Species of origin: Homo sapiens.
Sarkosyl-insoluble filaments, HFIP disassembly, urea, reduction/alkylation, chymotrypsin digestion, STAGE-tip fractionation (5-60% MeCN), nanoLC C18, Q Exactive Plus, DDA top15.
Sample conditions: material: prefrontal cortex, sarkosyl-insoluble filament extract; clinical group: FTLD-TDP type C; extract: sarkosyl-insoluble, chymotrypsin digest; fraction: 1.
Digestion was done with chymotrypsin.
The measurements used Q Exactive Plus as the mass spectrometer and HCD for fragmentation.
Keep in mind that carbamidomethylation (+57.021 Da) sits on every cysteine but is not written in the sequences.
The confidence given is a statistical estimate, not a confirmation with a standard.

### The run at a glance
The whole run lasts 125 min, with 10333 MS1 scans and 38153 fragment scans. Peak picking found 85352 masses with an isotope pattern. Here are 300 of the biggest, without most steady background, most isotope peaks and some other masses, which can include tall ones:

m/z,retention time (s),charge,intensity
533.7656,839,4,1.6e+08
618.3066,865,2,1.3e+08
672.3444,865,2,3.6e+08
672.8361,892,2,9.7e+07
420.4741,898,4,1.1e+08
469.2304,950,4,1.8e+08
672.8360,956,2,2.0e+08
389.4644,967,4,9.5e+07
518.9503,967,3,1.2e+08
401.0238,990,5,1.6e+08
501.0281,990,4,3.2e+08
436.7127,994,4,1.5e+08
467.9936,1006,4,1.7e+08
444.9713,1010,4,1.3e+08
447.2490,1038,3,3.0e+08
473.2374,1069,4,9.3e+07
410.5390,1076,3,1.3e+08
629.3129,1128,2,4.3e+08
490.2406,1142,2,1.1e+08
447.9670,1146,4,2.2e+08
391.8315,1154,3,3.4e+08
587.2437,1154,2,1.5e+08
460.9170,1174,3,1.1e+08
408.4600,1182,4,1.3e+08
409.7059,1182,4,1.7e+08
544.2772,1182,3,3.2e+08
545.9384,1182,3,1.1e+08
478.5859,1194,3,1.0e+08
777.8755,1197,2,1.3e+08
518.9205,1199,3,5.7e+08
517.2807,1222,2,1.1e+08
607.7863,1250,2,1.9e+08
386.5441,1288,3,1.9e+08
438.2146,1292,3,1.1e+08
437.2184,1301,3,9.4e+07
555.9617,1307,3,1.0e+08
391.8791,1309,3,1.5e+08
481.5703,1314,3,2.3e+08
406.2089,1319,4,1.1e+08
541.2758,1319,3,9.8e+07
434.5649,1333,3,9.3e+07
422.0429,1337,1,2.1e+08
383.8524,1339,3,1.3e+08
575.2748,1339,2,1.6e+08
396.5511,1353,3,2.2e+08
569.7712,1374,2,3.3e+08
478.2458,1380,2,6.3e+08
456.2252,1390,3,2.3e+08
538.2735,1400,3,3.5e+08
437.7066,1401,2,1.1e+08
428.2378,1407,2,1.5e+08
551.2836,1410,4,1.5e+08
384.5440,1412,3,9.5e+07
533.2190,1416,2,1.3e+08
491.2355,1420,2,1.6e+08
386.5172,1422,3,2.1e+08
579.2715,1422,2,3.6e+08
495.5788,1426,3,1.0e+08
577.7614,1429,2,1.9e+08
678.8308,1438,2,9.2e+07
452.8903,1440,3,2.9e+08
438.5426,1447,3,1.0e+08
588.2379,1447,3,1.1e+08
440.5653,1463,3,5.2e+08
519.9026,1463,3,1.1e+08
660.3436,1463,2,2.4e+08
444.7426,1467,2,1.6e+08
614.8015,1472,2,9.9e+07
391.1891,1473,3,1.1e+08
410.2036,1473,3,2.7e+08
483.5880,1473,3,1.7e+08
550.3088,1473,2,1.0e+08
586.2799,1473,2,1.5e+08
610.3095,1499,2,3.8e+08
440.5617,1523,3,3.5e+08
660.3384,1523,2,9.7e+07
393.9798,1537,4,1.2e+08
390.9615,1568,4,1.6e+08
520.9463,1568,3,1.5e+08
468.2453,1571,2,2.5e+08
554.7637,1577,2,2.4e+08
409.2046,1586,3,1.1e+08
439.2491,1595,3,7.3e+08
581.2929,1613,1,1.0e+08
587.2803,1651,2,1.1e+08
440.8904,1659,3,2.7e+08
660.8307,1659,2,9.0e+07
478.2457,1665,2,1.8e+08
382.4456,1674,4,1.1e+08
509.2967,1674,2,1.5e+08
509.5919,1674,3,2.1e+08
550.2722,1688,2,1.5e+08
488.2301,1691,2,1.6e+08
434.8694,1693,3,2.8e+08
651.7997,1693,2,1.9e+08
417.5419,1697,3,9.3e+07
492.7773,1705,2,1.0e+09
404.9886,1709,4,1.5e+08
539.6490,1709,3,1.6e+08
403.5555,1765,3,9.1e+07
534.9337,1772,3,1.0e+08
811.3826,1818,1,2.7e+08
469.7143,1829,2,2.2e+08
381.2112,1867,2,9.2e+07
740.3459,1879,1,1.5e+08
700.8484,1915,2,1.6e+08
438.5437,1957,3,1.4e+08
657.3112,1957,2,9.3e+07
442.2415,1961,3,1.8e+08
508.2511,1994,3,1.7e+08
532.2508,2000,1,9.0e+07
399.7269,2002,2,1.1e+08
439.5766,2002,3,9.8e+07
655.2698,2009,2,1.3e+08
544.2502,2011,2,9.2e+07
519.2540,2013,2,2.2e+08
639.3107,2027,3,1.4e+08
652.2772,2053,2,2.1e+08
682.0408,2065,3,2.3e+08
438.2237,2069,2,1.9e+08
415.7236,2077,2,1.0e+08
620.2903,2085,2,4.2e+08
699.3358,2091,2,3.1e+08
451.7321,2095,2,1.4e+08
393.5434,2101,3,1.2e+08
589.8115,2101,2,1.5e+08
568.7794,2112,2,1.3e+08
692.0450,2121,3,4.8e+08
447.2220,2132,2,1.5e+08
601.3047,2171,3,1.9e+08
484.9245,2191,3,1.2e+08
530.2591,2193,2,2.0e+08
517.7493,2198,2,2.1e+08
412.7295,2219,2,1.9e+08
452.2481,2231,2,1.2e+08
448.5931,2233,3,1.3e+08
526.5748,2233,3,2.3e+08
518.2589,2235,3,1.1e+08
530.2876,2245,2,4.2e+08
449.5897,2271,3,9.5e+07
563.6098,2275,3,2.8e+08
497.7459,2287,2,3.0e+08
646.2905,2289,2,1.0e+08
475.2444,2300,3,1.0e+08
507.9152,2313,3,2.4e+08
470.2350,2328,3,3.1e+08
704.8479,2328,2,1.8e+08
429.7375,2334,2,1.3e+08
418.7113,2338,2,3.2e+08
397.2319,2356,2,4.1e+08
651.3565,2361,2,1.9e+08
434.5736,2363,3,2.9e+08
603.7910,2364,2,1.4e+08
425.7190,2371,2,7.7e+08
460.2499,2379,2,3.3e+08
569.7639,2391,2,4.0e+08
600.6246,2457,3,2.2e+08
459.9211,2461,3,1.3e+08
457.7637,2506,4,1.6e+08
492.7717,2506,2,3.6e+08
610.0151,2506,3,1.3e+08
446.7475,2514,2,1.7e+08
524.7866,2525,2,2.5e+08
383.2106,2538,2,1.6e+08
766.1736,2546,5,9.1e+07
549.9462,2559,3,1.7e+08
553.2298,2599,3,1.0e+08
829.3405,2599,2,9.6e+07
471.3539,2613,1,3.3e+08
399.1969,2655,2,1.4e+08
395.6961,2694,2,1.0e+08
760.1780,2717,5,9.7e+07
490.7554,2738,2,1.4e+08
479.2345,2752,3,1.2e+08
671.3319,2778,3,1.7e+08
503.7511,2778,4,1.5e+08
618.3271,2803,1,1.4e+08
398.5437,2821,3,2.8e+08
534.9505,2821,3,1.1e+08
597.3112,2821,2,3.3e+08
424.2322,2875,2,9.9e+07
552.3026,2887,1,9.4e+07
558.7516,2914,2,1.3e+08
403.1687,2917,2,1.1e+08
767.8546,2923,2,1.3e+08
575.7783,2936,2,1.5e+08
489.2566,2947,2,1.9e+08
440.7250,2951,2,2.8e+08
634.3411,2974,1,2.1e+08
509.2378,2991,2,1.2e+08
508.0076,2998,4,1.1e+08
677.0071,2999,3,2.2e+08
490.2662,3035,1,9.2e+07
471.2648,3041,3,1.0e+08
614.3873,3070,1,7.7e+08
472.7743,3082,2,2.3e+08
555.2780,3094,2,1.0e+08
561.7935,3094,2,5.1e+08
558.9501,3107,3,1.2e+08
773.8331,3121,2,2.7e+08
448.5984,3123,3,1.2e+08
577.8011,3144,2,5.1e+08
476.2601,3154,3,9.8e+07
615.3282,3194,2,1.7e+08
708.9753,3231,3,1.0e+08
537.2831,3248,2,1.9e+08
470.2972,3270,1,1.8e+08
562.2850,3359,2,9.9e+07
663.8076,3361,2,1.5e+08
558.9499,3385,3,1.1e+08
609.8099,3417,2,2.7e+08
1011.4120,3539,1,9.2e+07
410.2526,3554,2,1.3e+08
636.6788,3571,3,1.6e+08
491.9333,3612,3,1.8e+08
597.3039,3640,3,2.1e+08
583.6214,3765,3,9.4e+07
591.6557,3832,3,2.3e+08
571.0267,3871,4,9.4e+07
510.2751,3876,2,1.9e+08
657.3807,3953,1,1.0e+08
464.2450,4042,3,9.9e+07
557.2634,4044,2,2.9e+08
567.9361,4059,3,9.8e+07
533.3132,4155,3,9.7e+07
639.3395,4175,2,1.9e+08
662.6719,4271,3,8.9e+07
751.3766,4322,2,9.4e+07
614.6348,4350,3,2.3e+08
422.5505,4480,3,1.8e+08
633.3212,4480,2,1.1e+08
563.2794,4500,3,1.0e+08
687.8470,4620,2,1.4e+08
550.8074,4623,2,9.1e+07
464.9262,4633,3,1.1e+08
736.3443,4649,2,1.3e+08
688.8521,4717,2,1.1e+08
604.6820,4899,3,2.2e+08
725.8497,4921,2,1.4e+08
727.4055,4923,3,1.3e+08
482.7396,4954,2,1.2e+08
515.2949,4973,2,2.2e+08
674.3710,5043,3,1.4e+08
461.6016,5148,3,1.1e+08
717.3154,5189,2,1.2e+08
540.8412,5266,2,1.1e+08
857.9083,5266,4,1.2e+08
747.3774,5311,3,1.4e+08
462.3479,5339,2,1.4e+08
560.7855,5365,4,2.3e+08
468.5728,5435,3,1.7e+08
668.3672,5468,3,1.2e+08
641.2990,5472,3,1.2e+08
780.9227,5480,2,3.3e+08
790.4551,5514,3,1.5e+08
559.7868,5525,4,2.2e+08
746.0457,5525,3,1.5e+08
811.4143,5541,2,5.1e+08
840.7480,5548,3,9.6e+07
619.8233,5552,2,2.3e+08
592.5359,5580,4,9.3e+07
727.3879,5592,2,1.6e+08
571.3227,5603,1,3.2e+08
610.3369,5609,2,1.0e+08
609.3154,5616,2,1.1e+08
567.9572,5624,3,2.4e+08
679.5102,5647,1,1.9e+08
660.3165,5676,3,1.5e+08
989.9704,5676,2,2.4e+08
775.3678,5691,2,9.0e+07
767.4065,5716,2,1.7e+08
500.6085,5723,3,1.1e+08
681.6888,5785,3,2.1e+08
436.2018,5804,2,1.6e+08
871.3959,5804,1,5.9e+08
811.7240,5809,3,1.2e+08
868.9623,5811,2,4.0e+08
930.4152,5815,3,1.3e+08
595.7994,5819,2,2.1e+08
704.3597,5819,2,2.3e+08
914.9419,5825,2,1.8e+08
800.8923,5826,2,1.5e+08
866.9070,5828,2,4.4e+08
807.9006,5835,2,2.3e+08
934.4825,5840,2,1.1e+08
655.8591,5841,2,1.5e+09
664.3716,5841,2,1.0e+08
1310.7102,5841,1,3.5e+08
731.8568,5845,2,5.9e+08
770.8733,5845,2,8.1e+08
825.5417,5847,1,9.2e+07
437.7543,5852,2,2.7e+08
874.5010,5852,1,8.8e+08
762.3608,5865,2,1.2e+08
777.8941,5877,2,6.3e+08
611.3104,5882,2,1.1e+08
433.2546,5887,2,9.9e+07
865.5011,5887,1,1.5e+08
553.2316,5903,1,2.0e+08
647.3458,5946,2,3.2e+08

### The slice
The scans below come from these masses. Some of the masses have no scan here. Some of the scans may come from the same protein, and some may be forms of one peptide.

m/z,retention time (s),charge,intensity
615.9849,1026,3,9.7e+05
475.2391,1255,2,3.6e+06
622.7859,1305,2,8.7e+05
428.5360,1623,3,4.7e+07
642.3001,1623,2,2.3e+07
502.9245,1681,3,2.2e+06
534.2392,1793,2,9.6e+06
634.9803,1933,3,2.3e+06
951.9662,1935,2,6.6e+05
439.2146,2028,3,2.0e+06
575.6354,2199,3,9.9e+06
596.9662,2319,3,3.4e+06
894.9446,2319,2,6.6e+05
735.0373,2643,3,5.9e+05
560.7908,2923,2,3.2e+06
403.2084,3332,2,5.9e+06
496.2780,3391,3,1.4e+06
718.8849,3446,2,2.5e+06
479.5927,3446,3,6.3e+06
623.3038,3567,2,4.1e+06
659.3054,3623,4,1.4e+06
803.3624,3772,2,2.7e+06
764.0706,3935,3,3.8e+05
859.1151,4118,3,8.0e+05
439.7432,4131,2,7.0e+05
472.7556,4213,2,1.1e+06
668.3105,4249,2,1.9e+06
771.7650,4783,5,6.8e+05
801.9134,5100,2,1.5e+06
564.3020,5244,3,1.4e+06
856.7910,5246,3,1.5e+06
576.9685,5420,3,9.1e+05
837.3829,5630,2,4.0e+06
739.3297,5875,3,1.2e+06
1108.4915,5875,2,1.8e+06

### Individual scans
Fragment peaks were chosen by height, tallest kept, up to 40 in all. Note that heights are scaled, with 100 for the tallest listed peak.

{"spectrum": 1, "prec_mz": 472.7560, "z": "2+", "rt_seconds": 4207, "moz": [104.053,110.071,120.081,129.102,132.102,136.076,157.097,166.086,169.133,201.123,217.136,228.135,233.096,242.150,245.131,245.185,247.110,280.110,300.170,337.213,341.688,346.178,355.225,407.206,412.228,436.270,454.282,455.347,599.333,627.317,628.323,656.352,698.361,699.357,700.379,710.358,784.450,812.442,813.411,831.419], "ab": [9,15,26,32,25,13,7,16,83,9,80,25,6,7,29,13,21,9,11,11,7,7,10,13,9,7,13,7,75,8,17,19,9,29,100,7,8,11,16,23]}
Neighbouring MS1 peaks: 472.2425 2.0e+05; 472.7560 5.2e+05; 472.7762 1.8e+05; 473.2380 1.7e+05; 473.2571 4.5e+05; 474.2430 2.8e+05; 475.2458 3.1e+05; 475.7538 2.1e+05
Best hit: LMTPRVPM (almost certain, 98%)
From: Glucose-6-phosphatase 3 (G6PC3, Q9BUM1)
Ions assigned: 700.379 -> y6; 217.136 -> a2; 599.333 -> b5; 245.131 -> b2; 831.419 -> y7; 247.110 -> y2; 813.411 -> y7-18; 407.206 -> y7-18^2+; 300.170 -> b5^2+; 104.053 -> Imm-M; 346.178 -> b3; 341.688 -> y6-18^2+; 233.096 -> MT internal

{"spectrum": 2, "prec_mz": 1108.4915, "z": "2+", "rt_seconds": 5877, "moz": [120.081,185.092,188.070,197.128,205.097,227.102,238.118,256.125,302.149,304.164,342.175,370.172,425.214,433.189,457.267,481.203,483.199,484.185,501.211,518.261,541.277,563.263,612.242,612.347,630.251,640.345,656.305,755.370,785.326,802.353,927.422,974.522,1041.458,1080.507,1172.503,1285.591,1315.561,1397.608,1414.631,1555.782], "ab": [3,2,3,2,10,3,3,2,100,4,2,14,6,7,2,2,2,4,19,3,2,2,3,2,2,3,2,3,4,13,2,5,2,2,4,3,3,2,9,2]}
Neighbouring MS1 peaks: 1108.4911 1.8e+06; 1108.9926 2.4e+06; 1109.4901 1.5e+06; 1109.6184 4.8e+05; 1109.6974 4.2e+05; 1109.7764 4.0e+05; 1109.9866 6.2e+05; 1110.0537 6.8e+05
Best hit: VPISGWN[Deamidated]GDNMLEPSANMPW (almost certain, 98%)
From: Elongation factor 1-alpha 1 (EEF1A1, P68104) (or a close relative)
Ions assigned: 302.149 -> y2; 501.211 -> PSANM internal; 370.172 -> PSAN internal; 802.353 -> y7; 205.097 -> y1; 1414.631 -> b13; 433.189 -> y3; 1172.503 -> b11; 785.326 -> y7-17; 640.345 -> b6; 1285.591 -> b12; 755.370 -> b7; 227.102 -> EP internal; 185.092 -> PS internal; 541.277 -> PISGW internal; 656.305 -> PISGWN[Deamidated] internal; 1397.608 -> b13-17; 197.128 -> b2; 1041.458 -> b10; 927.422 -> b9; 612.347 -> a6

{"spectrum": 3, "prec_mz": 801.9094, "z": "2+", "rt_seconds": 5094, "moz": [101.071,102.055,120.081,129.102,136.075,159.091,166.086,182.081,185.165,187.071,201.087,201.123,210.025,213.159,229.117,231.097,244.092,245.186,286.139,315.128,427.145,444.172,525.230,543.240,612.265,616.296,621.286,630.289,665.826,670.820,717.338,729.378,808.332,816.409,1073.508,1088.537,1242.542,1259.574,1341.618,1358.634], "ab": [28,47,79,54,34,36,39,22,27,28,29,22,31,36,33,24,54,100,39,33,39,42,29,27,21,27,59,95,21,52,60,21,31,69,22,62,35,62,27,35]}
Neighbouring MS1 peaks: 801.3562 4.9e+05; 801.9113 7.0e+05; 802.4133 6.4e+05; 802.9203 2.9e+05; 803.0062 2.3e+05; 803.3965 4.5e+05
Best hit: QDAEVSKSDIGEVIL (highly likely, 90%)
From: Stress-70 protein, mitochondrial (HSPA9, P38646)
Ions assigned: 245.186 -> y2; 630.289 -> b12^2+; 1259.574 -> b12; 621.286 -> b12-18^2+; 244.092 -> b2; 670.820 -> b13-18^2+; 102.055 -> Imm-E; 444.172 -> b4; 427.145 -> b4-17; 286.139 -> DIG internal; 213.159 -> VI internal; 1242.542 -> b12-17; 1358.634 -> b13; 229.117 -> EV internal; 315.128 -> b3; 201.087 -> AE internal; 525.230 -> b5-18; 101.071 -> a1; 187.071 -> DA internal; 1341.618 -> b13-17; 185.165 -> VI-28 internal; 543.240 -> b5; 201.123 -> EV-28 internal; 1073.508 -> b10; 729.378 -> y14-17^2+; 612.265 -> b6-18

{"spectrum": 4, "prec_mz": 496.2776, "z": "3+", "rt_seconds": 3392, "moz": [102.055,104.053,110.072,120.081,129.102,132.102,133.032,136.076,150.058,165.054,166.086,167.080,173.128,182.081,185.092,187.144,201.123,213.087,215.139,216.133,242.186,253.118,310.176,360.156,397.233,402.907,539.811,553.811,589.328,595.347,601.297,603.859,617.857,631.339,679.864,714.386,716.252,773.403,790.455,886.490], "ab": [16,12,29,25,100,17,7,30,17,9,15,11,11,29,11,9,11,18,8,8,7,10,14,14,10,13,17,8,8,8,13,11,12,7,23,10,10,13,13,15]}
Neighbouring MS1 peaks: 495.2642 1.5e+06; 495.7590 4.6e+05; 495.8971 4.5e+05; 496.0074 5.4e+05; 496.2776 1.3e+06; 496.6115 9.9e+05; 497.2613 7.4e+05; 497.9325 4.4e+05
Best hit: KPDFILVRQHAY (almost certain, 99%)
From: Synapsin-3 (SYN3, O14994)
Ions assigned: 136.076 -> Imm-Y; 110.072 -> Imm-H; 182.081 -> y1; 120.081 -> Imm-F; 679.864 -> y11^2+; 886.490 -> y7; 360.156 -> PDF internal; 773.403 -> y6; 617.857 -> b10^2+; 253.118 -> y2; 631.339 -> y10^2+

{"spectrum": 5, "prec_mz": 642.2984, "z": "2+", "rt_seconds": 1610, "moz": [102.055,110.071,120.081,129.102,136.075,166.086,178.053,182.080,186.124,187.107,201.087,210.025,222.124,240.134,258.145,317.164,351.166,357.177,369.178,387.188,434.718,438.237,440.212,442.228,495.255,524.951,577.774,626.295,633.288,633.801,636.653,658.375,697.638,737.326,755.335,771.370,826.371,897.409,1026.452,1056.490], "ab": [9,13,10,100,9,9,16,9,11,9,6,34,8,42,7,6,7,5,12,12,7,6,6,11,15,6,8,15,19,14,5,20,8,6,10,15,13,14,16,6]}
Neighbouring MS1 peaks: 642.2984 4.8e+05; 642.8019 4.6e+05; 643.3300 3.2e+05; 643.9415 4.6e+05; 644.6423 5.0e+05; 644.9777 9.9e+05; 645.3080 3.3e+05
Best hit: EKEAAEMGKGSF (almost certain, 99%)
From: Elongation factor 1-alpha 1 (EEF1A1, P68104) (or a close relative)
Ions assigned: 240.134 -> b2-18; 633.288 -> precursor-18^2+; 1026.452 -> y10; 495.255 -> y5; 626.295 -> y6; 897.409 -> y9; 826.371 -> y8; 369.178 -> b3-18; 387.188 -> b3; 186.124 -> GK internal; 120.081 -> Imm-F; 755.335 -> y7; 166.086 -> y1; 102.055 -> a1; 577.774 -> y11^2+; 258.145 -> b2; 438.237 -> y4; 317.164 -> MGK internal; 737.326 -> y7-18; 201.087 -> EA internal; 440.212 -> b4-18

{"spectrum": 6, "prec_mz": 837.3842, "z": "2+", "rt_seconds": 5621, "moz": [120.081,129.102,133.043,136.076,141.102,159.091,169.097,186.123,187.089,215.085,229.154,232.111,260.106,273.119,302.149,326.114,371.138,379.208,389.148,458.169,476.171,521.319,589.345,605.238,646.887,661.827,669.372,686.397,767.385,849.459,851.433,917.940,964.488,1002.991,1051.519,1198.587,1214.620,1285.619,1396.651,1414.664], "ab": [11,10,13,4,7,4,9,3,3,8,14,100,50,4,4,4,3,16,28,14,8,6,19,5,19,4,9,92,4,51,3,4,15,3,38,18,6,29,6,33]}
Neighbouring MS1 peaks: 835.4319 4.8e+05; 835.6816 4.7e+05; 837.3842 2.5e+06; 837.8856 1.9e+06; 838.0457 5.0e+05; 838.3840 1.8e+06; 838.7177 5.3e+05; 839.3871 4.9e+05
Best hit: CVESFSDYPPLGRF (almost certain, 99%)
From: Elongation factor 1-alpha 1 (EEF1A1, P68104) (or a close relative)
Ions assigned: 232.111 -> a2; 686.397 -> y6; 849.459 -> y7; 260.106 -> b2; 1051.519 -> y9; 1414.664 -> y12; 1285.619 -> y11; 389.148 -> b3; 589.345 -> y5; 1198.587 -> y10; 379.208 -> y3; 964.488 -> y8; 458.169 -> b4-18; 133.043 -> a1; 120.081 -> Imm-F; 669.372 -> y6-17; 1396.651 -> y12-18; 521.319 -> PPLGR internal; 605.238 -> b5-18; 136.076 -> Imm-Y; 371.138 -> b3-18

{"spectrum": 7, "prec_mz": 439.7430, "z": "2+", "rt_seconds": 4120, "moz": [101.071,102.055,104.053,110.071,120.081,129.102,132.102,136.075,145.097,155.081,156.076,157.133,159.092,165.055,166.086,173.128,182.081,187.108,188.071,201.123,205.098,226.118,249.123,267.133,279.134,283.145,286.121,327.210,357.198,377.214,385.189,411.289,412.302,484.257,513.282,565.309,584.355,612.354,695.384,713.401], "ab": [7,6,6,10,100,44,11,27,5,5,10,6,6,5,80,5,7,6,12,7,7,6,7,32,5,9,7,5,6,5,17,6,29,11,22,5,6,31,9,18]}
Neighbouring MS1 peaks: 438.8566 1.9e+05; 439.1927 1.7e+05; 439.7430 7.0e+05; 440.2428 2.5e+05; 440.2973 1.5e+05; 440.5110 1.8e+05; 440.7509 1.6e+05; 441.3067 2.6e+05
Best hit: KPGMVVTF (highly likely, 90%)
From: Elongation factor 1-alpha 1 (EEF1A1, P68104) (or a close relative)
Ions assigned: 120.081 -> Imm-F; 166.086 -> y1; 267.133 -> y2; 612.354 -> b6; 513.282 -> b5; 713.401 -> b7; 385.189 -> PGMV internal; 484.257 -> PGMVV internal; 695.384 -> b7-18; 286.121 -> PGM internal; 201.123 -> VT internal; 249.123 -> y2-18; 104.053 -> Imm-M; 584.355 -> a6; 357.198 -> b7^2+; 155.081 -> PG internal; 173.128 -> VT-28 internal

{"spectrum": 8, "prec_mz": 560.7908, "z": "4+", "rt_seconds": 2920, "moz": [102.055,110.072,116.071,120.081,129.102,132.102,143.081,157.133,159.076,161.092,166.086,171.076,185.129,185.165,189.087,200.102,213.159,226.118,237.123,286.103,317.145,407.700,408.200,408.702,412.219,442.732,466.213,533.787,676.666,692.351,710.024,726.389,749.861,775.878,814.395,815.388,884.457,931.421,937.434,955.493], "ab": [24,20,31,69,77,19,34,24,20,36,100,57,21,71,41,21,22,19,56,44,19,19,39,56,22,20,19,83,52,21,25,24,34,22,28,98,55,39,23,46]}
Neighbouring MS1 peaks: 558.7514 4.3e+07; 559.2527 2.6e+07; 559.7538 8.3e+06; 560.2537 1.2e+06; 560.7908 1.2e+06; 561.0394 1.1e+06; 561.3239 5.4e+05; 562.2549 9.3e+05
Best hit: IVGVNKMDSTEPPYSQKR[Dimethyl]Y (less likely, 35%); or IVGVNKMDSTEPPYSQK[Dimethyl]RY (less likely, 5%)
From: Elongation factor 1-alpha 1 (EEF1A1, P68104) (or a close relative), if the peptide is right
Ions assigned for the leading candidate: 815.388 -> y13^2+; 533.787 -> y8^2+; 185.165 -> a2; 676.666 -> y17^3+; 749.861 -> y12^2+; 102.055 -> Imm-E; 213.159 -> b2; 692.351 -> y11^2+

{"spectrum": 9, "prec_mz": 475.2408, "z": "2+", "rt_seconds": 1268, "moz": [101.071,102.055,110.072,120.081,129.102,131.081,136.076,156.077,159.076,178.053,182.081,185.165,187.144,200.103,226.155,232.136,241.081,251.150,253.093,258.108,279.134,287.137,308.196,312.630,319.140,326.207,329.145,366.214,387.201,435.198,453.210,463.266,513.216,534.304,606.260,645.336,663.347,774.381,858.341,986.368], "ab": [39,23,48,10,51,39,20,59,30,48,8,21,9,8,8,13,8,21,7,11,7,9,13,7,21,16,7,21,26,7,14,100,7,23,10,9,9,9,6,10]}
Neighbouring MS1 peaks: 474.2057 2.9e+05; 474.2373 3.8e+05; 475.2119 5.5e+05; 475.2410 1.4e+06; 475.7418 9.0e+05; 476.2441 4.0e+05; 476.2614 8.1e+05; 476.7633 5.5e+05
Best hit: SAQEAPPIH (almost certain, 99%)
From: Glucose-6-phosphatase 3 (G6PC3, Q9BUM1)
Ions assigned: 463.266 -> y4; 156.077 -> y1; 110.072 -> Imm-H; 131.081 -> a2; 101.071 -> Imm-Q; 159.076 -> b2; 387.201 -> y7-18^2+; 534.304 -> y5; 102.055 -> Imm-E; 366.214 -> y3; 251.150 -> y2-18; 308.196 -> PPI internal; 232.136 -> y4^2+; 258.108 -> QE internal; 663.347 -> y6; 774.381 -> y7-17; 645.336 -> y6-18; 287.137 -> b3; 200.103 -> AQ internal; 329.145 -> AQE internal

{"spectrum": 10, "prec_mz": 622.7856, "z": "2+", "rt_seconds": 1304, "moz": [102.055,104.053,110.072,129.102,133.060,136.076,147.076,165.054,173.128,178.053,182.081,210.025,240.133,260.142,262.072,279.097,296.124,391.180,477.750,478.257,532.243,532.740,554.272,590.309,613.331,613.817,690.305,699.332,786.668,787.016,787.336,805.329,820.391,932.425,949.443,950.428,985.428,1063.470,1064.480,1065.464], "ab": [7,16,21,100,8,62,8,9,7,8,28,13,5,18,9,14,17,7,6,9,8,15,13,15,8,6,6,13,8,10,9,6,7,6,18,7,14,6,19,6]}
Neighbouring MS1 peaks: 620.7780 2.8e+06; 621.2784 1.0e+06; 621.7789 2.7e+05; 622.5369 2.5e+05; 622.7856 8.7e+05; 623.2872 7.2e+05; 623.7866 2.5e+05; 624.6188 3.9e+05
Best hit: MKMKETAENY (almost certain, 99%)
From: Stress-70 protein, mitochondrial (HSPA9, P38646)
Ions assigned: 136.076 -> Imm-Y; 182.081 -> y1; 949.443 -> b8; 260.142 -> b2; 296.124 -> y2; 104.053 -> Imm-M; 279.097 -> y2-17; 985.428 -> y8; 532.243 -> b9^2+; 391.180 -> b3; 820.391 -> b7; 102.055 -> Imm-E; 932.425 -> b8-17

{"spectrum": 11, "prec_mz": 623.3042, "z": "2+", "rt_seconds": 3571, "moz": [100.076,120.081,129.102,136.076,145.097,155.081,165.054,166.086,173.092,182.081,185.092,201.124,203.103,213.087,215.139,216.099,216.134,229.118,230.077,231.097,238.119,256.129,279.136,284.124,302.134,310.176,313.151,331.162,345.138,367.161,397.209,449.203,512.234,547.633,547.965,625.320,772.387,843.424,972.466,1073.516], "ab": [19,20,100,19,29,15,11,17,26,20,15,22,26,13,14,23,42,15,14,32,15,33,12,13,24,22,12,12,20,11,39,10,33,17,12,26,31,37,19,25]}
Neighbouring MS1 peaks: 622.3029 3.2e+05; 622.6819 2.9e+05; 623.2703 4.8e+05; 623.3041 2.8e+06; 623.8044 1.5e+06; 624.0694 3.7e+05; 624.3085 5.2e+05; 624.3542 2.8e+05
Best hit: ATTEAFIDSKY (almost certain, 99%)
From: Synapsin-3 (SYN3, O14994)
Ions assigned: 216.134 -> SK internal; 397.209 -> y3; 843.424 -> y7; 512.234 -> y4; 256.129 -> b3-18; 231.097 -> TE internal; 772.387 -> y6; 145.097 -> a2; 173.092 -> b2; 625.320 -> y5; 203.103 -> TT internal; 1073.516 -> y9; 302.134 -> TEA internal; 201.124 -> ID-28 internal; 310.176 -> y2; 120.081 -> Imm-F; 182.081 -> y1; 136.076 -> Imm-Y; 972.466 -> y8; 229.118 -> ID internal; 155.081 -> b2-18; 185.092 -> TT-18 internal; 213.087 -> TE-18 internal; 284.124 -> TEA-18 internal; 331.162 -> DSK internal; 313.151 -> DSK-18 internal; 449.203 -> TEAF internal

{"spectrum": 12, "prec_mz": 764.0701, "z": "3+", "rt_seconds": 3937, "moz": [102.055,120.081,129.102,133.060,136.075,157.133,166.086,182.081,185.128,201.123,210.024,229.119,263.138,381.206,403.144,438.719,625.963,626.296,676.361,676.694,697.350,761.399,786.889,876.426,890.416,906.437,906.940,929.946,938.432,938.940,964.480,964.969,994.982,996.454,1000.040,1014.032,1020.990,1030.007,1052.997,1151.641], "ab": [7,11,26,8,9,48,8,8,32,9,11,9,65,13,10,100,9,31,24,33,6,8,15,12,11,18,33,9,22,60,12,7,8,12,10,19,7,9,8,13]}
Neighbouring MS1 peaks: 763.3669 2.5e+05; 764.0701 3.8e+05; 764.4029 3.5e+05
Best hit: IGRRYDDPEVQKDIKNVPF selected as M+1 (highly likely, 90%)
From: Stress-70 protein, mitochondrial (HSPA9, P38646)
Ions assigned: 438.719 -> b7^2+; 263.138 -> y2; 1014.032 -> b17^2+; 786.889 -> b13^2+; 381.206 -> b6^2+; 876.426 -> b7; 120.081 -> Imm-F; 136.075 -> Imm-Y; 166.086 -> y1; 761.399 -> b6; 102.055 -> Imm-E; 697.350 -> PEVQKD internal

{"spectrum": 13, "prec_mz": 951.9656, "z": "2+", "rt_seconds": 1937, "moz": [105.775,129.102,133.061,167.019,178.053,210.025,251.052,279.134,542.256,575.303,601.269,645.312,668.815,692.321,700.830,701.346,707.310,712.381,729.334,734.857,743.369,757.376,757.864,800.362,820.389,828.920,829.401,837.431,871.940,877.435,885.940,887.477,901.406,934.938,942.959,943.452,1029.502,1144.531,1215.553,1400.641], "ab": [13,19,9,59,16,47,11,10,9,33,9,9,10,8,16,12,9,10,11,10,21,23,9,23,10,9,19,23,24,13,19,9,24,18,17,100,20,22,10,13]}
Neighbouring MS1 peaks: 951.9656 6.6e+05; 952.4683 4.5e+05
Best hit: NDSQRQATKDAGQISGLN (almost certain, 99%)
From: Stress-70 protein, mitochondrial (HSPA9, P38646)
Ions assigned: 943.452 -> precursor-17^2+; 901.406 -> b8; 800.362 -> b7; 837.431 -> y16^2+; 757.376 -> b14^2+; 1144.531 -> b10; 1029.502 -> b9; 829.401 -> b16^2+; 885.940 -> b17^2+; 942.959 -> precursor-18^2+; 700.830 -> b13^2+; 1400.641 -> b13; 877.435 -> b17-17^2+; 729.334 -> b6; 1215.553 -> b11; 820.389 -> b16-18^2+; 828.920 -> y16-17^2+; 601.269 -> b5; 133.061 -> y1; 692.321 -> b13-17^2+

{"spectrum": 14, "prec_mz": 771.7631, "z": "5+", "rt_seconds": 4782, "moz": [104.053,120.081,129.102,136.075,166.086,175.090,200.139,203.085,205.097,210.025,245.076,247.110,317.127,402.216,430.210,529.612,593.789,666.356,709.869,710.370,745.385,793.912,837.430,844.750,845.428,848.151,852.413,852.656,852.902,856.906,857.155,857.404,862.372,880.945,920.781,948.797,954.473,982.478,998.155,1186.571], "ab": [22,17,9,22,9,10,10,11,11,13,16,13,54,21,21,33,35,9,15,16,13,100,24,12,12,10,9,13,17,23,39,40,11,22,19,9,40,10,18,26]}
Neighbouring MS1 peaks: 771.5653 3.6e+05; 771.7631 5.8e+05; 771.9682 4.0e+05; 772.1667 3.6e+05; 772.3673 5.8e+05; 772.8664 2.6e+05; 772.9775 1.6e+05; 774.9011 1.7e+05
Best hit: MANLPN[Deamidated]GYMTDLQRPDSSTSSPASPAMERRHPQPL selected as M+1 (highly likely, 90%)
From: Synapsin-3 (SYN3, O14994)
Ions assigned: 793.912 -> y14^2+; 317.127 -> b3; 954.473 -> y26^3+; 529.612 -> y14^3+; 837.430 -> y15^2+; 880.945 -> y16^2+; 104.053 -> Imm-M; 136.075 -> Imm-Y; 402.216 -> a4; 430.210 -> b4; 920.781 -> y25^3+; 998.155 -> y27^3+; 710.370 -> y12^2+ iso1; 709.869 -> y12^2+; 745.385 -> y13^2+; 844.750 -> y23^3+; 203.085 -> b2; 862.372 -> b8; 175.090 -> a2; 666.356 -> y11^2+

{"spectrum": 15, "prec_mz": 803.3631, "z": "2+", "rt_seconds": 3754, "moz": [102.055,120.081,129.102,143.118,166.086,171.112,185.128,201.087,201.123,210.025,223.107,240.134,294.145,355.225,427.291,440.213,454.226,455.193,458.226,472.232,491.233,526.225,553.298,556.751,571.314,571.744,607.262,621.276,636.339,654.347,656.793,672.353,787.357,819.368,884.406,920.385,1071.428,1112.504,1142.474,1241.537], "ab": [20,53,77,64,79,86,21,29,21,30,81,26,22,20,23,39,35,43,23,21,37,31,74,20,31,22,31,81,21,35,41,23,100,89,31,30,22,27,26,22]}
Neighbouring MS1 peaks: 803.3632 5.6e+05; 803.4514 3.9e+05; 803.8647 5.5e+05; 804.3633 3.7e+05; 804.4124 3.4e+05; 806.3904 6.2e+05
Best hit: VAGDSKNDPPMEAAGF (almost certain, 99%)
From: Elongation factor 1-alpha 1 (EEF1A1, P68104) (or a close relative)
Ions assigned: 787.357 -> b8; 819.368 -> y8; 171.112 -> b2; 223.107 -> y2; 621.276 -> b12^2+; 166.086 -> y1; 143.118 -> a2; 120.081 -> Imm-F; 455.193 -> PPME internal; 656.793 -> b13^2+; 491.233 -> b10^2+; 884.406 -> b9; 201.087 -> EA internal; 1112.504 -> b11; 1241.537 -> b12; 294.145 -> y3; 556.751 -> b11^2+; 102.055 -> Imm-E

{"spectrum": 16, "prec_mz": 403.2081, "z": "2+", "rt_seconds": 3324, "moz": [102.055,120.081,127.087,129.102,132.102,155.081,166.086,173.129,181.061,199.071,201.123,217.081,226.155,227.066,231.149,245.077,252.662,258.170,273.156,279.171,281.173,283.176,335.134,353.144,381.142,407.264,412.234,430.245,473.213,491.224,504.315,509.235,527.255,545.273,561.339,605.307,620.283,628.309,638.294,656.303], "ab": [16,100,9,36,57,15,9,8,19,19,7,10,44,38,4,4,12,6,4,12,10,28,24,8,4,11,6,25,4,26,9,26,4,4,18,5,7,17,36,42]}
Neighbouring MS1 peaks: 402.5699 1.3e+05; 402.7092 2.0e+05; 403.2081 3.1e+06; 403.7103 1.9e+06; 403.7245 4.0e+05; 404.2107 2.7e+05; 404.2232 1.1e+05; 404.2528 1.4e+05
Best hit: EDGPKFL (almost certain, 99%)
From: Elongation factor 1-alpha 1 (EEF1A1, P68104) (or a close relative)
Ions assigned: 120.081 -> Imm-F; 132.102 -> y1; 226.155 -> PK internal; 656.303 -> b6-18; 227.066 -> b2-18; 283.176 -> GPK internal; 509.235 -> b5-18; 430.245 -> GPKF internal; 561.339 -> y5; 102.055 -> a1; 155.081 -> GP internal; 252.662 -> y4^2+; 279.171 -> y2; 407.264 -> y3; 281.173 -> y5^2+; 217.081 -> a2; 504.315 -> y4; 127.087 -> GP-28 internal; 245.077 -> b2; 381.142 -> b4-18

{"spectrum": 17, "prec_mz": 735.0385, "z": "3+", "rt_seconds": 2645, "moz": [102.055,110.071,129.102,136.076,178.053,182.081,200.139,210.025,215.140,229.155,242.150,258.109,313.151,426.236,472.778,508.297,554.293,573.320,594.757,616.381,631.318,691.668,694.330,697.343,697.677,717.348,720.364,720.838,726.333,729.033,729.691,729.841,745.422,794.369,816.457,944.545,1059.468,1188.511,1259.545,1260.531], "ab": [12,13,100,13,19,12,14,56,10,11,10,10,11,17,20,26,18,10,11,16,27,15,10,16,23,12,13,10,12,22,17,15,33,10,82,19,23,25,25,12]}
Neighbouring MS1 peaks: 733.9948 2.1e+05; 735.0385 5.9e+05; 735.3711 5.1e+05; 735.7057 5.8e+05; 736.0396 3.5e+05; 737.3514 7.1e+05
Best hit: TSQRGTPSEDEAKAETIRNL (highly likely, 90%)
From: Synapsin-3 (SYN3, O14994)
Ions assigned: 816.457 -> y7; 745.422 -> y6; 631.318 -> b6; 508.297 -> y9^2+; 1188.511 -> b11; 1259.545 -> b12; 1059.468 -> b10; 729.033 -> precursor-18^3+; 472.778 -> y8^2+; 944.545 -> y8; 616.381 -> y5; 729.841 -> b14^2+; 200.139 -> AK internal; 102.055 -> Imm-E; 594.757 -> b11^2+; 720.838 -> b14-18^2+; 794.369 -> b15^2+; 215.140 -> TI internal; 694.330 -> b13^2+

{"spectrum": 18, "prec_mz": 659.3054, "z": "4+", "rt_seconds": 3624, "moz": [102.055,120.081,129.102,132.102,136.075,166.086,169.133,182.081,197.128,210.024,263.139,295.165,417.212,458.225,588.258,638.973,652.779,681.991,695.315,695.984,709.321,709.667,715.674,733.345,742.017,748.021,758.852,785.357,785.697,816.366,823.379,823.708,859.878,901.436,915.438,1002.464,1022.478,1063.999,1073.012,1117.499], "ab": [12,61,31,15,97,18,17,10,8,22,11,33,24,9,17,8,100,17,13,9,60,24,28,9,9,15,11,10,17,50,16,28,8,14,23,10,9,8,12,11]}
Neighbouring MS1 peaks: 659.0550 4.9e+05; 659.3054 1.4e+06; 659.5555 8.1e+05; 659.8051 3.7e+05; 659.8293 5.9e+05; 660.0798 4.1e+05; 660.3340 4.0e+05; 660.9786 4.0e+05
Best hit: NRREMEETEEIVDSPNRPGNNF selected as M+1 (highly likely, 90%)
From: Melanoma-associated antigen E1 (MAGEE1, Q9HCI5)
Ions assigned: 652.779 -> b10^2+; 120.081 -> Imm-F; 709.321 -> b11^2+; 816.366 -> b6; 823.708 -> b21^3+ iso1; 915.438 -> y8; 166.086 -> y1; 588.258 -> b9^2+; 785.697 -> b20^3+ iso1; 823.379 -> b21^3+; 102.055 -> Imm-E; 758.852 -> b12^2+; 1117.499 -> y10; 1002.464 -> y9; 785.357 -> b20^3+; 695.984 -> b17^3+; 458.225 -> y8^2+; 859.878 -> b14^2+

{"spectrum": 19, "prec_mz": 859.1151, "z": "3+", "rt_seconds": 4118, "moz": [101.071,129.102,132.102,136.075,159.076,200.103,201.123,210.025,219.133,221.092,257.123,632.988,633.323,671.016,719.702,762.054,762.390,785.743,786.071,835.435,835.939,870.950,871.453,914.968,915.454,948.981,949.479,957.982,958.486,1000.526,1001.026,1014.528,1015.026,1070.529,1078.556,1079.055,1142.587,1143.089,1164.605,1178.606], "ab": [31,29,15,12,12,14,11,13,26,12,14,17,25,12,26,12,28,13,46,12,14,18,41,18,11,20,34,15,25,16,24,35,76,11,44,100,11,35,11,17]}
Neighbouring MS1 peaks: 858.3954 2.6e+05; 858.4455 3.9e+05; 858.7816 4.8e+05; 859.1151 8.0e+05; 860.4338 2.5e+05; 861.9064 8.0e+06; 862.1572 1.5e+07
Best hit: LARKDSETGENIRQAASSLQQASL selected as M+2 (highly likely, 90%)
From: Stress-70 protein, mitochondrial (HSPA9, P38646)
Ions assigned: 1079.055 -> b20^2+ iso1; 1015.026 -> b19^2+ iso1; 1078.556 -> b20^2+; 871.453 -> b16^2+ iso1; 1014.528 -> b19^2+; 1143.089 -> b21^2+ iso1; 949.479 -> b18-17^2+; 101.071 -> Imm-Q; 219.133 -> y2; 958.486 -> b9; 948.981 -> b18-18^2+; 870.950 -> b16^2+; 132.102 -> y1; 957.982 -> b18^2+; 835.939 -> b15^2+ iso1; 835.435 -> b15^2+; 201.123 -> y2-18; 1142.587 -> b21^2+

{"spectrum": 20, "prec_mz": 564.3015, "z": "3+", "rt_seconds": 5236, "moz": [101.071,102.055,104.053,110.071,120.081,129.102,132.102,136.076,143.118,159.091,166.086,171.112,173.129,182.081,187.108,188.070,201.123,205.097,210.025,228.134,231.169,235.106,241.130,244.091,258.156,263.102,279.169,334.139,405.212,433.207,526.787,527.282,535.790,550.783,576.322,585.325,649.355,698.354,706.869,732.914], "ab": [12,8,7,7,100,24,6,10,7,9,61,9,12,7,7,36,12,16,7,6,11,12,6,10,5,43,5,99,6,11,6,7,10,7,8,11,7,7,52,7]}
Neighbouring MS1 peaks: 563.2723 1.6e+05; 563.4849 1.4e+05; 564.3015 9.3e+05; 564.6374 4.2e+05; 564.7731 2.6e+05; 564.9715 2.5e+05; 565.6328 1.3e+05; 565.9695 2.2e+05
Best hit: TRMPKVQQTVQDLF (highly likely, 90%)
From: Stress-70 protein, mitochondrial (HSPA9, P38646)
Ions assigned: 120.081 -> Imm-F; 166.086 -> y1; 706.869 -> b12^2+; 201.123 -> TV internal; 101.071 -> Imm-Q; 173.129 -> TV-28 internal; 585.325 -> b10^2+; 535.790 -> b9^2+; 244.091 -> QD internal; 576.322 -> b10-18^2+; 104.053 -> Imm-M; 527.282 -> b9-17^2+; 698.354 -> b12-17^2+; 649.355 -> b11^2+; 526.787 -> b9-18^2+; 228.134 -> VQ internal; 241.130 -> b2-17; 279.169 -> y2; 258.156 -> b2

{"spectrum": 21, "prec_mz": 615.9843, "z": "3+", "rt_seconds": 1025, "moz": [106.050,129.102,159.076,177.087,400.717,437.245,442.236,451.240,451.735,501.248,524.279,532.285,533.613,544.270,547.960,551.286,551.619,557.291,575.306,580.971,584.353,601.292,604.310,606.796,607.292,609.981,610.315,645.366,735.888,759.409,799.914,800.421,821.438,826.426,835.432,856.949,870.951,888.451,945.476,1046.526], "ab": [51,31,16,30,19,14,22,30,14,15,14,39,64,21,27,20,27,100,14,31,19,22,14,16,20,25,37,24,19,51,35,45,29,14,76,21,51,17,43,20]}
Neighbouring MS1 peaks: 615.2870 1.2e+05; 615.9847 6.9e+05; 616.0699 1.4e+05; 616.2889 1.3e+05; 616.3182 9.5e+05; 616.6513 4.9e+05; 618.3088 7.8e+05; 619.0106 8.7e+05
Best hit: LARKDSETGENIRQAAS (almost certain, 99%)
From: Stress-70 protein, mitochondrial (HSPA9, P38646)
Ions assigned: 835.432 -> b15^2+; 106.050 -> y1; 870.951 -> b16^2+; 759.409 -> y7; 800.421 -> b7; 945.476 -> y9; 532.285 -> y5; 610.315 -> precursor-17^3+; 799.914 -> b14^2+; 451.240 -> b8^2+; 177.087 -> y2; 609.981 -> precursor-18^3+; 645.366 -> y6; 601.292 -> b11^2+; 442.236 -> b8-18^2+; 544.270 -> b10^2+; 1046.526 -> y10; 735.888 -> b13^2+; 400.717 -> b7^2+; 584.353 -> b5; 888.451 -> y8; 159.076 -> y2-18; 826.426 -> b15-18^2+

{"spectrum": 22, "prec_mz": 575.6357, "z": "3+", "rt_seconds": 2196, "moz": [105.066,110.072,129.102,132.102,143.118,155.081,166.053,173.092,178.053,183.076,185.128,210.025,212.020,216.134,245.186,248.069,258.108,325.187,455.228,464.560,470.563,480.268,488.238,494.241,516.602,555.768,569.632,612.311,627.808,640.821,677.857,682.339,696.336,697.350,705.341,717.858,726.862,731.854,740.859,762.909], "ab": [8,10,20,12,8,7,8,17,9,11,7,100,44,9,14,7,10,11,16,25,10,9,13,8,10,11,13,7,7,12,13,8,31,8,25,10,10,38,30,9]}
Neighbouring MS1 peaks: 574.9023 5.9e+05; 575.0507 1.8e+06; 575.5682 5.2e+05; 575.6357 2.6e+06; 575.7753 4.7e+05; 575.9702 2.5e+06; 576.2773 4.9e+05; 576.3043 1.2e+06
Best hit: EAGISKN[Deamidated]GQTREHALL (more likely than not, 75%)
From: Elongation factor 1-alpha 1 (EEF1A1, P68104) (or a close relative), if the peptide is right
Ions assigned: 731.854 -> b14-18^2+; 696.336 -> b13-18^2+; 740.859 -> b14^2+; 705.341 -> b13^2+; 173.092 -> a2; 245.186 -> y2; 677.857 -> y12^2+; 569.632 -> precursor-18^3+; 132.102 -> y1; 183.076 -> b2-18; 258.108 -> b3; 110.072 -> Imm-H; 762.909 -> y14^2+; 494.241 -> b10^2+; 627.808 -> b12-18^2+

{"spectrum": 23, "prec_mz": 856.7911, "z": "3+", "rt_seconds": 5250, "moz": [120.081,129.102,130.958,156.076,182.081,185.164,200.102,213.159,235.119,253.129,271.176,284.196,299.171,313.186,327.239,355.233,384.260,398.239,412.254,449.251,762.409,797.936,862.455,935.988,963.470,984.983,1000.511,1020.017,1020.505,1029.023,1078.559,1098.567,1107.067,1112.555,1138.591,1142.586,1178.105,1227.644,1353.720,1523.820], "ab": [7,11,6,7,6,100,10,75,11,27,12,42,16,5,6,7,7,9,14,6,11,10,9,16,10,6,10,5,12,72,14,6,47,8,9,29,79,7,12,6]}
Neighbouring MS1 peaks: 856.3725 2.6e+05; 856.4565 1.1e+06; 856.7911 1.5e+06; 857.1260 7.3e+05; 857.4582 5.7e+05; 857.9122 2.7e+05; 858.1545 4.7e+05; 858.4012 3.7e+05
Best hit: IVAAGVGEFEAGISKNGQTREHALL selected as M+1 (almost certain, 99%)
From: Elongation factor 1-alpha 1 (EEF1A1, P68104) (or a close relative)
Ions assigned: 185.164 -> a2; 1178.105 -> y23^2+; 213.159 -> b2; 1029.023 -> y19^2+; 1107.067 -> y21^2+; 284.196 -> b3; 1142.586 -> y22^2+; 935.988 -> y17^2+; 299.171 -> VAAG internal; 412.254 -> b5; 1078.559 -> y20^2+; 1353.720 -> y12; 1020.505 -> y19-17^2+; 762.409 -> y14^2+; 797.936 -> y15^2+; 1000.511 -> y18^2+; 200.102 -> AAG internal; 862.455 -> y16^2+; 1138.591 -> y10; 120.081 -> Imm-F; 1227.644 -> y24^2+; 355.233 -> b4; 384.260 -> a5; 1523.820 -> y14; 327.239 -> a4; 1020.017 -> y19-18^2+

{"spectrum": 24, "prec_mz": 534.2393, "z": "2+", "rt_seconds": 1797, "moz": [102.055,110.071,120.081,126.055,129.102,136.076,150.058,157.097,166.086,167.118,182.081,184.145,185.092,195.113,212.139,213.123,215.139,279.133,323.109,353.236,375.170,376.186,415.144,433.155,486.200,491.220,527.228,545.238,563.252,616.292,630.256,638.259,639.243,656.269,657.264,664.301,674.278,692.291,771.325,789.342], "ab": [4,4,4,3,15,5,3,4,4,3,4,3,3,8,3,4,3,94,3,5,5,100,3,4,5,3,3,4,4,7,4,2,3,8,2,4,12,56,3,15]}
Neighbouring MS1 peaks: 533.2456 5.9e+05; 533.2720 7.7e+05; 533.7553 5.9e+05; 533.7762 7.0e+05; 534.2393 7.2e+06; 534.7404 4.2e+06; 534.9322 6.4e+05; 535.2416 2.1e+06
Best hit: KMDSTEPPY (almost certain, 99%)
From: Elongation factor 1-alpha 1 (EEF1A1, P68104) (or a close relative)
Ions assigned: 376.186 -> y3; 279.133 -> y2; 692.291 -> b6; 789.342 -> b7; 674.278 -> b6-18; 195.113 -> PP internal; 375.170 -> b3; 136.076 -> Imm-Y; 182.081 -> y1; 563.252 -> b5; 664.301 -> a6; 433.155 -> DSTE internal; 545.238 -> b5-18; 102.055 -> Imm-E; 167.118 -> PP-28 internal

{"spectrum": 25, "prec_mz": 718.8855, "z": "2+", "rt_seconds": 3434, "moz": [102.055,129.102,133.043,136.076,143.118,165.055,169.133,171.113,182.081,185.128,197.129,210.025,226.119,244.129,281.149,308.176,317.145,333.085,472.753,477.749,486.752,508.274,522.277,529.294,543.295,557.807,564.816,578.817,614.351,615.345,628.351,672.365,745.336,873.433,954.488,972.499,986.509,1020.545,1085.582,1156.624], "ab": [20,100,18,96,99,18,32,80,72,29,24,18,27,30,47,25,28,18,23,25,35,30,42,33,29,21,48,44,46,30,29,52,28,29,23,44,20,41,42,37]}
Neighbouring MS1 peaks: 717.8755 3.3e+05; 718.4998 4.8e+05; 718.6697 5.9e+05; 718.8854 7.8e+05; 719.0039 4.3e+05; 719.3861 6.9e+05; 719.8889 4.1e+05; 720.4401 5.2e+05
Best hit: GLDKSEDKVIAVY (almost certain, 99%)
From: Stress-70 protein, mitochondrial (HSPA9, P38646)
Ions assigned: 143.118 -> a2; 136.076 -> Imm-Y; 171.113 -> b2; 182.081 -> y1; 281.149 -> y2; 578.817 -> b11^2+; 972.499 -> b9; 1085.582 -> b10; 1156.624 -> b11; 486.752 -> b9^2+; 244.129 -> DK internal; 628.351 -> b12^2+; 185.128 -> IA internal; 873.433 -> b8; 543.295 -> b10^2+; 745.336 -> b7; 477.749 -> b9-18^2+; 954.488 -> b9-18; 102.055 -> Imm-E

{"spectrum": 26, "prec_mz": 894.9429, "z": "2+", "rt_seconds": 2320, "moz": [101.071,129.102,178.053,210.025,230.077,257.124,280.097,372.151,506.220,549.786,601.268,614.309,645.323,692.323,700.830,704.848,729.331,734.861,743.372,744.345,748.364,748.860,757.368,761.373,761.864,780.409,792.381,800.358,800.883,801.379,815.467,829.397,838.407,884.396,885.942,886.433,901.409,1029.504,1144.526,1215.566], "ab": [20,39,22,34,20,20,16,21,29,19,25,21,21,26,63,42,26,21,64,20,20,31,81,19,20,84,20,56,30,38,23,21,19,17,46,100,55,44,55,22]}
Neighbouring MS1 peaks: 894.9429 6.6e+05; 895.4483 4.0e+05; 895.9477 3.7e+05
Relative to scan 13, this peptide measures about 114.05 Da lighter. Recurring here: that scan's b7, b8, b9, b10, b11, b13^2+, b14^2+ and b16^2+. Shifted by that mass, divided by the ion's charge: that scan's y16^2+ to 780.409 (y15^2+ here).
Best hit: NDSQRQATKDAGQISGL (almost certain, 99%)
From: Stress-70 protein, mitochondrial (HSPA9, P38646)
Ions assigned: 886.433 -> precursor-17^2+; 780.409 -> y15^2+; 757.368 -> b14^2+; 700.830 -> b13^2+; 800.358 -> b7; 1144.526 -> b10; 901.409 -> b8; 885.942 -> precursor-18^2+; 1029.504 -> b9; 801.379 -> b15^2+ iso1; 748.860 -> b14-17^2+; 800.883 -> b15^2+; 729.331 -> b6; 692.323 -> b13-17^2+; 601.268 -> b5; 1215.566 -> b11; 829.397 -> b16^2+; 372.151 -> DAGQ internal; 230.077 -> b2; 748.364 -> b14-18^2+; 101.071 -> Imm-Q; 792.381 -> b15-17^2+; 257.124 -> AGQ internal

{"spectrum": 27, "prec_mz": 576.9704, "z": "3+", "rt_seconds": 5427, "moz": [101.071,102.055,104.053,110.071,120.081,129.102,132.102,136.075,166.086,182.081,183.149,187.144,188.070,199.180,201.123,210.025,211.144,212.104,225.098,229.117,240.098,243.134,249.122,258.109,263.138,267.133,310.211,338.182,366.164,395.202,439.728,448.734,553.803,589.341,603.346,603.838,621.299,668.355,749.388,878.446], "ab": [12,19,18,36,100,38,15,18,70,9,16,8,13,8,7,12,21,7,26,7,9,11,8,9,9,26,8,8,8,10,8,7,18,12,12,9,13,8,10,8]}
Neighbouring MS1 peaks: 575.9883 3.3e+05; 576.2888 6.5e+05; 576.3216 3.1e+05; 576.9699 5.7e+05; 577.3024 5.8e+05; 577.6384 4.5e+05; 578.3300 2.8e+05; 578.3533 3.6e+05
Best hit: HSLGPEKFPLVEQTF (almost certain, 99%)
From: Synapsin-3 (SYN3, O14994)
Ions assigned: 120.081 -> Imm-F; 166.086 -> y1; 110.071 -> Imm-H; 267.133 -> y2; 225.098 -> b2; 211.144 -> PL internal; 102.055 -> Imm-E; 553.803 -> b10^2+; 183.149 -> PL-28 internal; 621.299 -> b6; 101.071 -> Imm-Q; 395.202 -> b4; 749.388 -> b7; 258.109 -> EQ internal; 240.098 -> EQ-18 internal; 878.446 -> b8-18; 439.728 -> b8-18^2+; 310.211 -> PLV internal; 668.355 -> PLVEQT internal; 249.122 -> y2-18; 338.182 -> b3; 448.734 -> b8^2+; 201.123 -> SL internal; 229.117 -> VE internal

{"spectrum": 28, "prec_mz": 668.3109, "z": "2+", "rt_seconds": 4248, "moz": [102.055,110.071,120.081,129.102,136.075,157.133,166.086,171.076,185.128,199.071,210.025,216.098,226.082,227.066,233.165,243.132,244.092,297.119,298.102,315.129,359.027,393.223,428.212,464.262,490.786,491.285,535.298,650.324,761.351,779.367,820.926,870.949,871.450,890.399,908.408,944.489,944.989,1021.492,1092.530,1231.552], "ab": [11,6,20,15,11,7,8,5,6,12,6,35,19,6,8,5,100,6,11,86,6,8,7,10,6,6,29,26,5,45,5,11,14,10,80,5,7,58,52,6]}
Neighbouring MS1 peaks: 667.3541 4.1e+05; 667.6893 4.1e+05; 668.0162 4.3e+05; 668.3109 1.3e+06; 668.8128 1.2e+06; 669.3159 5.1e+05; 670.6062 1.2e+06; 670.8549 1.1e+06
Best hit: NEALEEDAARAF (almost certain, 99%)
From: Melanoma-associated antigen E1 (MAGEE1, Q9HCI5)
Ions assigned: 244.092 -> b2; 315.129 -> b3; 908.408 -> y8; 1021.492 -> y9; 1092.530 -> y10; 779.367 -> y7; 216.098 -> a2; 535.298 -> y5; 650.324 -> y6; 120.081 -> Imm-F; 226.082 -> b2-18; 298.102 -> b3-17; 102.055 -> Imm-E; 890.399 -> y8-18; 464.262 -> y4; 393.223 -> y3; 166.086 -> y1; 428.212 -> b4; 157.133 -> AL-28 internal; 297.119 -> b3-18; 227.066 -> b2-17; 185.128 -> AL internal; 243.132 -> LE internal; 761.351 -> y7-18

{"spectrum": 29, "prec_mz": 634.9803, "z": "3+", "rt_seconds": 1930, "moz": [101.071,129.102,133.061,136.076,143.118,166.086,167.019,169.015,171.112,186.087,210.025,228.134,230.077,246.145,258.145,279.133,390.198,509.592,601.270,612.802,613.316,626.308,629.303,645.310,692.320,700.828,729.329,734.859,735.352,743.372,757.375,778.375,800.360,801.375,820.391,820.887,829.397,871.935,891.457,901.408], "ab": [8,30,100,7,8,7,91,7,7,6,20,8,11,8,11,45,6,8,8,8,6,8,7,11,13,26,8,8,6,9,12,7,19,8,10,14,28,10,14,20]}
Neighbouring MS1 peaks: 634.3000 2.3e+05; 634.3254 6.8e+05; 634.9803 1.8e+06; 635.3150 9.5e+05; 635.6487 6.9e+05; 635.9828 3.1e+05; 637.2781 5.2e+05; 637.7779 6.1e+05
The same neutral mass as scan 13, in a different charge state and at about the same time. The peaks in common include scan 13's b5, b6, b7, b8, b13^2+, b14^2+, b16^2+ and y1.
Best hit: NDSQRQATKDAGQISGLN (almost certain, 99%)
From: Stress-70 protein, mitochondrial (HSPA9, P38646)
Ions assigned: 133.061 -> y1; 829.397 -> b16^2+; 700.828 -> b13^2+; 901.408 -> b8; 800.360 -> b7; 820.887 -> b16-17^2+; 692.320 -> b13-17^2+; 757.375 -> b14^2+; 230.077 -> b2; 258.145 -> ISG internal; 820.391 -> b16-18^2+; 143.118 -> GL-28 internal; 228.134 -> y2-18; 246.145 -> y2; 729.329 -> b6; 101.071 -> Imm-Q; 601.270 -> b5; 171.112 -> GL internal; 629.303 -> precursor-17^3+; 390.198 -> y4; 186.087 -> GQ internal

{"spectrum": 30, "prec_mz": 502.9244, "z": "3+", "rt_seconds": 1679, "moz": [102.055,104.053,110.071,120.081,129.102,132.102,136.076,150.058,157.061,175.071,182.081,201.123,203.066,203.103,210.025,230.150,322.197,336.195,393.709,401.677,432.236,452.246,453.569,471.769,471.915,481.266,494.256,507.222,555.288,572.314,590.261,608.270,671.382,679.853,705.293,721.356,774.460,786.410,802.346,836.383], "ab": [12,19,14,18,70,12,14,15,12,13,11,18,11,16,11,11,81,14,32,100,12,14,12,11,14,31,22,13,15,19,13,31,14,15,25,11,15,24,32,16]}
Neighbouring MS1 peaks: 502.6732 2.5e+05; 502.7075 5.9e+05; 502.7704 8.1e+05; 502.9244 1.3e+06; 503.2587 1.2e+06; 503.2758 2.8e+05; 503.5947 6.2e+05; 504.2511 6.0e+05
Best hit: KRETGVDLTKDNM (almost certain, 99%)
From: Stress-70 protein, mitochondrial (HSPA9, P38646)
Ions assigned: 393.709 -> b7^2+; 608.270 -> y5; 786.410 -> b7; 572.314 -> b5; 104.053 -> Imm-M; 836.383 -> y7; 555.288 -> b5-17; 150.058 -> y1; 671.382 -> b6; 336.195 -> b6^2+; 590.261 -> y5-18; 507.222 -> y4; 102.055 -> Imm-E; 721.356 -> y6

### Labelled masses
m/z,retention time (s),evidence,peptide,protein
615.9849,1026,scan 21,LARKDSETGENIRQAAS,HSPA9
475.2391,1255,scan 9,SAQEAPPIH,G6PC3
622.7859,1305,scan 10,MKMKETAENY,HSPA9
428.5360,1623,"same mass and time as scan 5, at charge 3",EKEAAEMGKGSF,EEF1A1 (or a close relative)
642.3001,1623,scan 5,EKEAAEMGKGSF,EEF1A1 (or a close relative)
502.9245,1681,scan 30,KRETGVDLTKDNM,HSPA9
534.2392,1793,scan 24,KMDSTEPPY,EEF1A1 (or a close relative)
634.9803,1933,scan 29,NDSQRQATKDAGQISGLN,HSPA9
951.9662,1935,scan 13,NDSQRQATKDAGQISGLN,HSPA9
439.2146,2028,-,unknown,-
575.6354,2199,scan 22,EAGISKN[Deamidated]GQTREHALL (uncertain),"EEF1A1 (or a close relative), if the peptide is right"
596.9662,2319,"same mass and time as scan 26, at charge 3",NDSQRQATKDAGQISGL,HSPA9
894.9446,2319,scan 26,NDSQRQATKDAGQISGL,HSPA9
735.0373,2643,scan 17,TSQRGTPSEDEAKAETIRNL,SYN3
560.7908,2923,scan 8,IVGVNKMDSTEPPYSQKR[Dimethyl]Y (only a guess),"EEF1A1 (or a close relative), if the peptide is right"
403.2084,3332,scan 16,EDGPKFL,EEF1A1 (or a close relative)
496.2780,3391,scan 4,KPDFILVRQHAY,SYN3
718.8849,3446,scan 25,GLDKSEDKVIAVY,HSPA9
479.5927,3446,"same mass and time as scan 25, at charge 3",GLDKSEDKVIAVY,HSPA9
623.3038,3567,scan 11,ATTEAFIDSKY,SYN3
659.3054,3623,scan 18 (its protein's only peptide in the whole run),NRREMEETEEIVDSPNRPGNNF selected as M+1,MAGEE1 (rests on one peptide)
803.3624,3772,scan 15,VAGDSKNDPPMEAAGF,EEF1A1 (or a close relative)
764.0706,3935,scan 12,IGRRYDDPEVQKDIKNVPF selected as M+1,HSPA9
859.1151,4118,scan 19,LARKDSETGENIRQAASSLQQASL selected as M+2,HSPA9
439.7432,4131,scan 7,KPGMVVTF,EEF1A1 (or a close relative)
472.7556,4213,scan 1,LMTPRVPM,G6PC3
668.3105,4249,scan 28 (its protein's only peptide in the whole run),NEALEEDAARAF,MAGEE1 (rests on one peptide)
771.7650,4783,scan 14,MANLPN[Deamidated]GYMTDLQRPDSSTSSPASPAMERRHPQPL selected as M+1,SYN3
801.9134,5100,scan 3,QDAEVSKSDIGEVIL,HSPA9
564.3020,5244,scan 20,TRMPKVQQTVQDLF,HSPA9
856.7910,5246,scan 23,IVAAGVGEFEAGISKNGQTREHALL selected as M+1,EEF1A1 (or a close relative)
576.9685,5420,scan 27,HSLGPEKFPLVEQTF,SYN3
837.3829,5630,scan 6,CVESFSDYPPLGRF,EEF1A1 (or a close relative)
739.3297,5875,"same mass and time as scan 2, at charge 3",VPISGWN[Deamidated]GDNMLEPSANMPW,EEF1A1 (or a close relative)
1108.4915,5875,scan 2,VPISGWN[Deamidated]GDNMLEPSANMPW,EEF1A1 (or a close relative)

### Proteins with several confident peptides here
- Scans 1 and 9: 2 peptides of Glucose-6-phosphatase 3 (G6PC3, Q9BUM1). These scans cover residues 185-192 and 336-344 of its 346 residues.
- Scans 2, 5, 6, 7, 15, 16, 23 and 24: 8 peptides of Elongation factor 1-alpha 1 (EEF1A1, P68104). These scans cover residues 43-54, 115-139, 154-162, 191-210, 273-280, 325-340, 388-394 and 411-424 of its 462 residues. Each could also come from a close relative. Scans 8 and 22 may belong here too.
- Scans 3, 10, 12, 13, 19, 20, 21, 25, 26, 29 and 30: 10 peptides of Stress-70 protein, mitochondrial (HSPA9, P38646). These scans cover residues 124-142, 172-181, 198-215, 231-243, 291-303, 371-385, 390-403 and 622-645 of its 679 residues.
- Scans 4, 11, 14, 17 and 27: 5 peptides of Synapsin-3 (SYN3, O14994). These scans cover residues 14-48, 158-169, 216-230, 281-291 and 551-570 of its 580 residues.
- Scans 18 and 28: 2 peptides of Melanoma-associated antigen E1 (MAGEE1, Q9HCI5). These scans cover residues 688-699 and 816-837 of its 957 residues.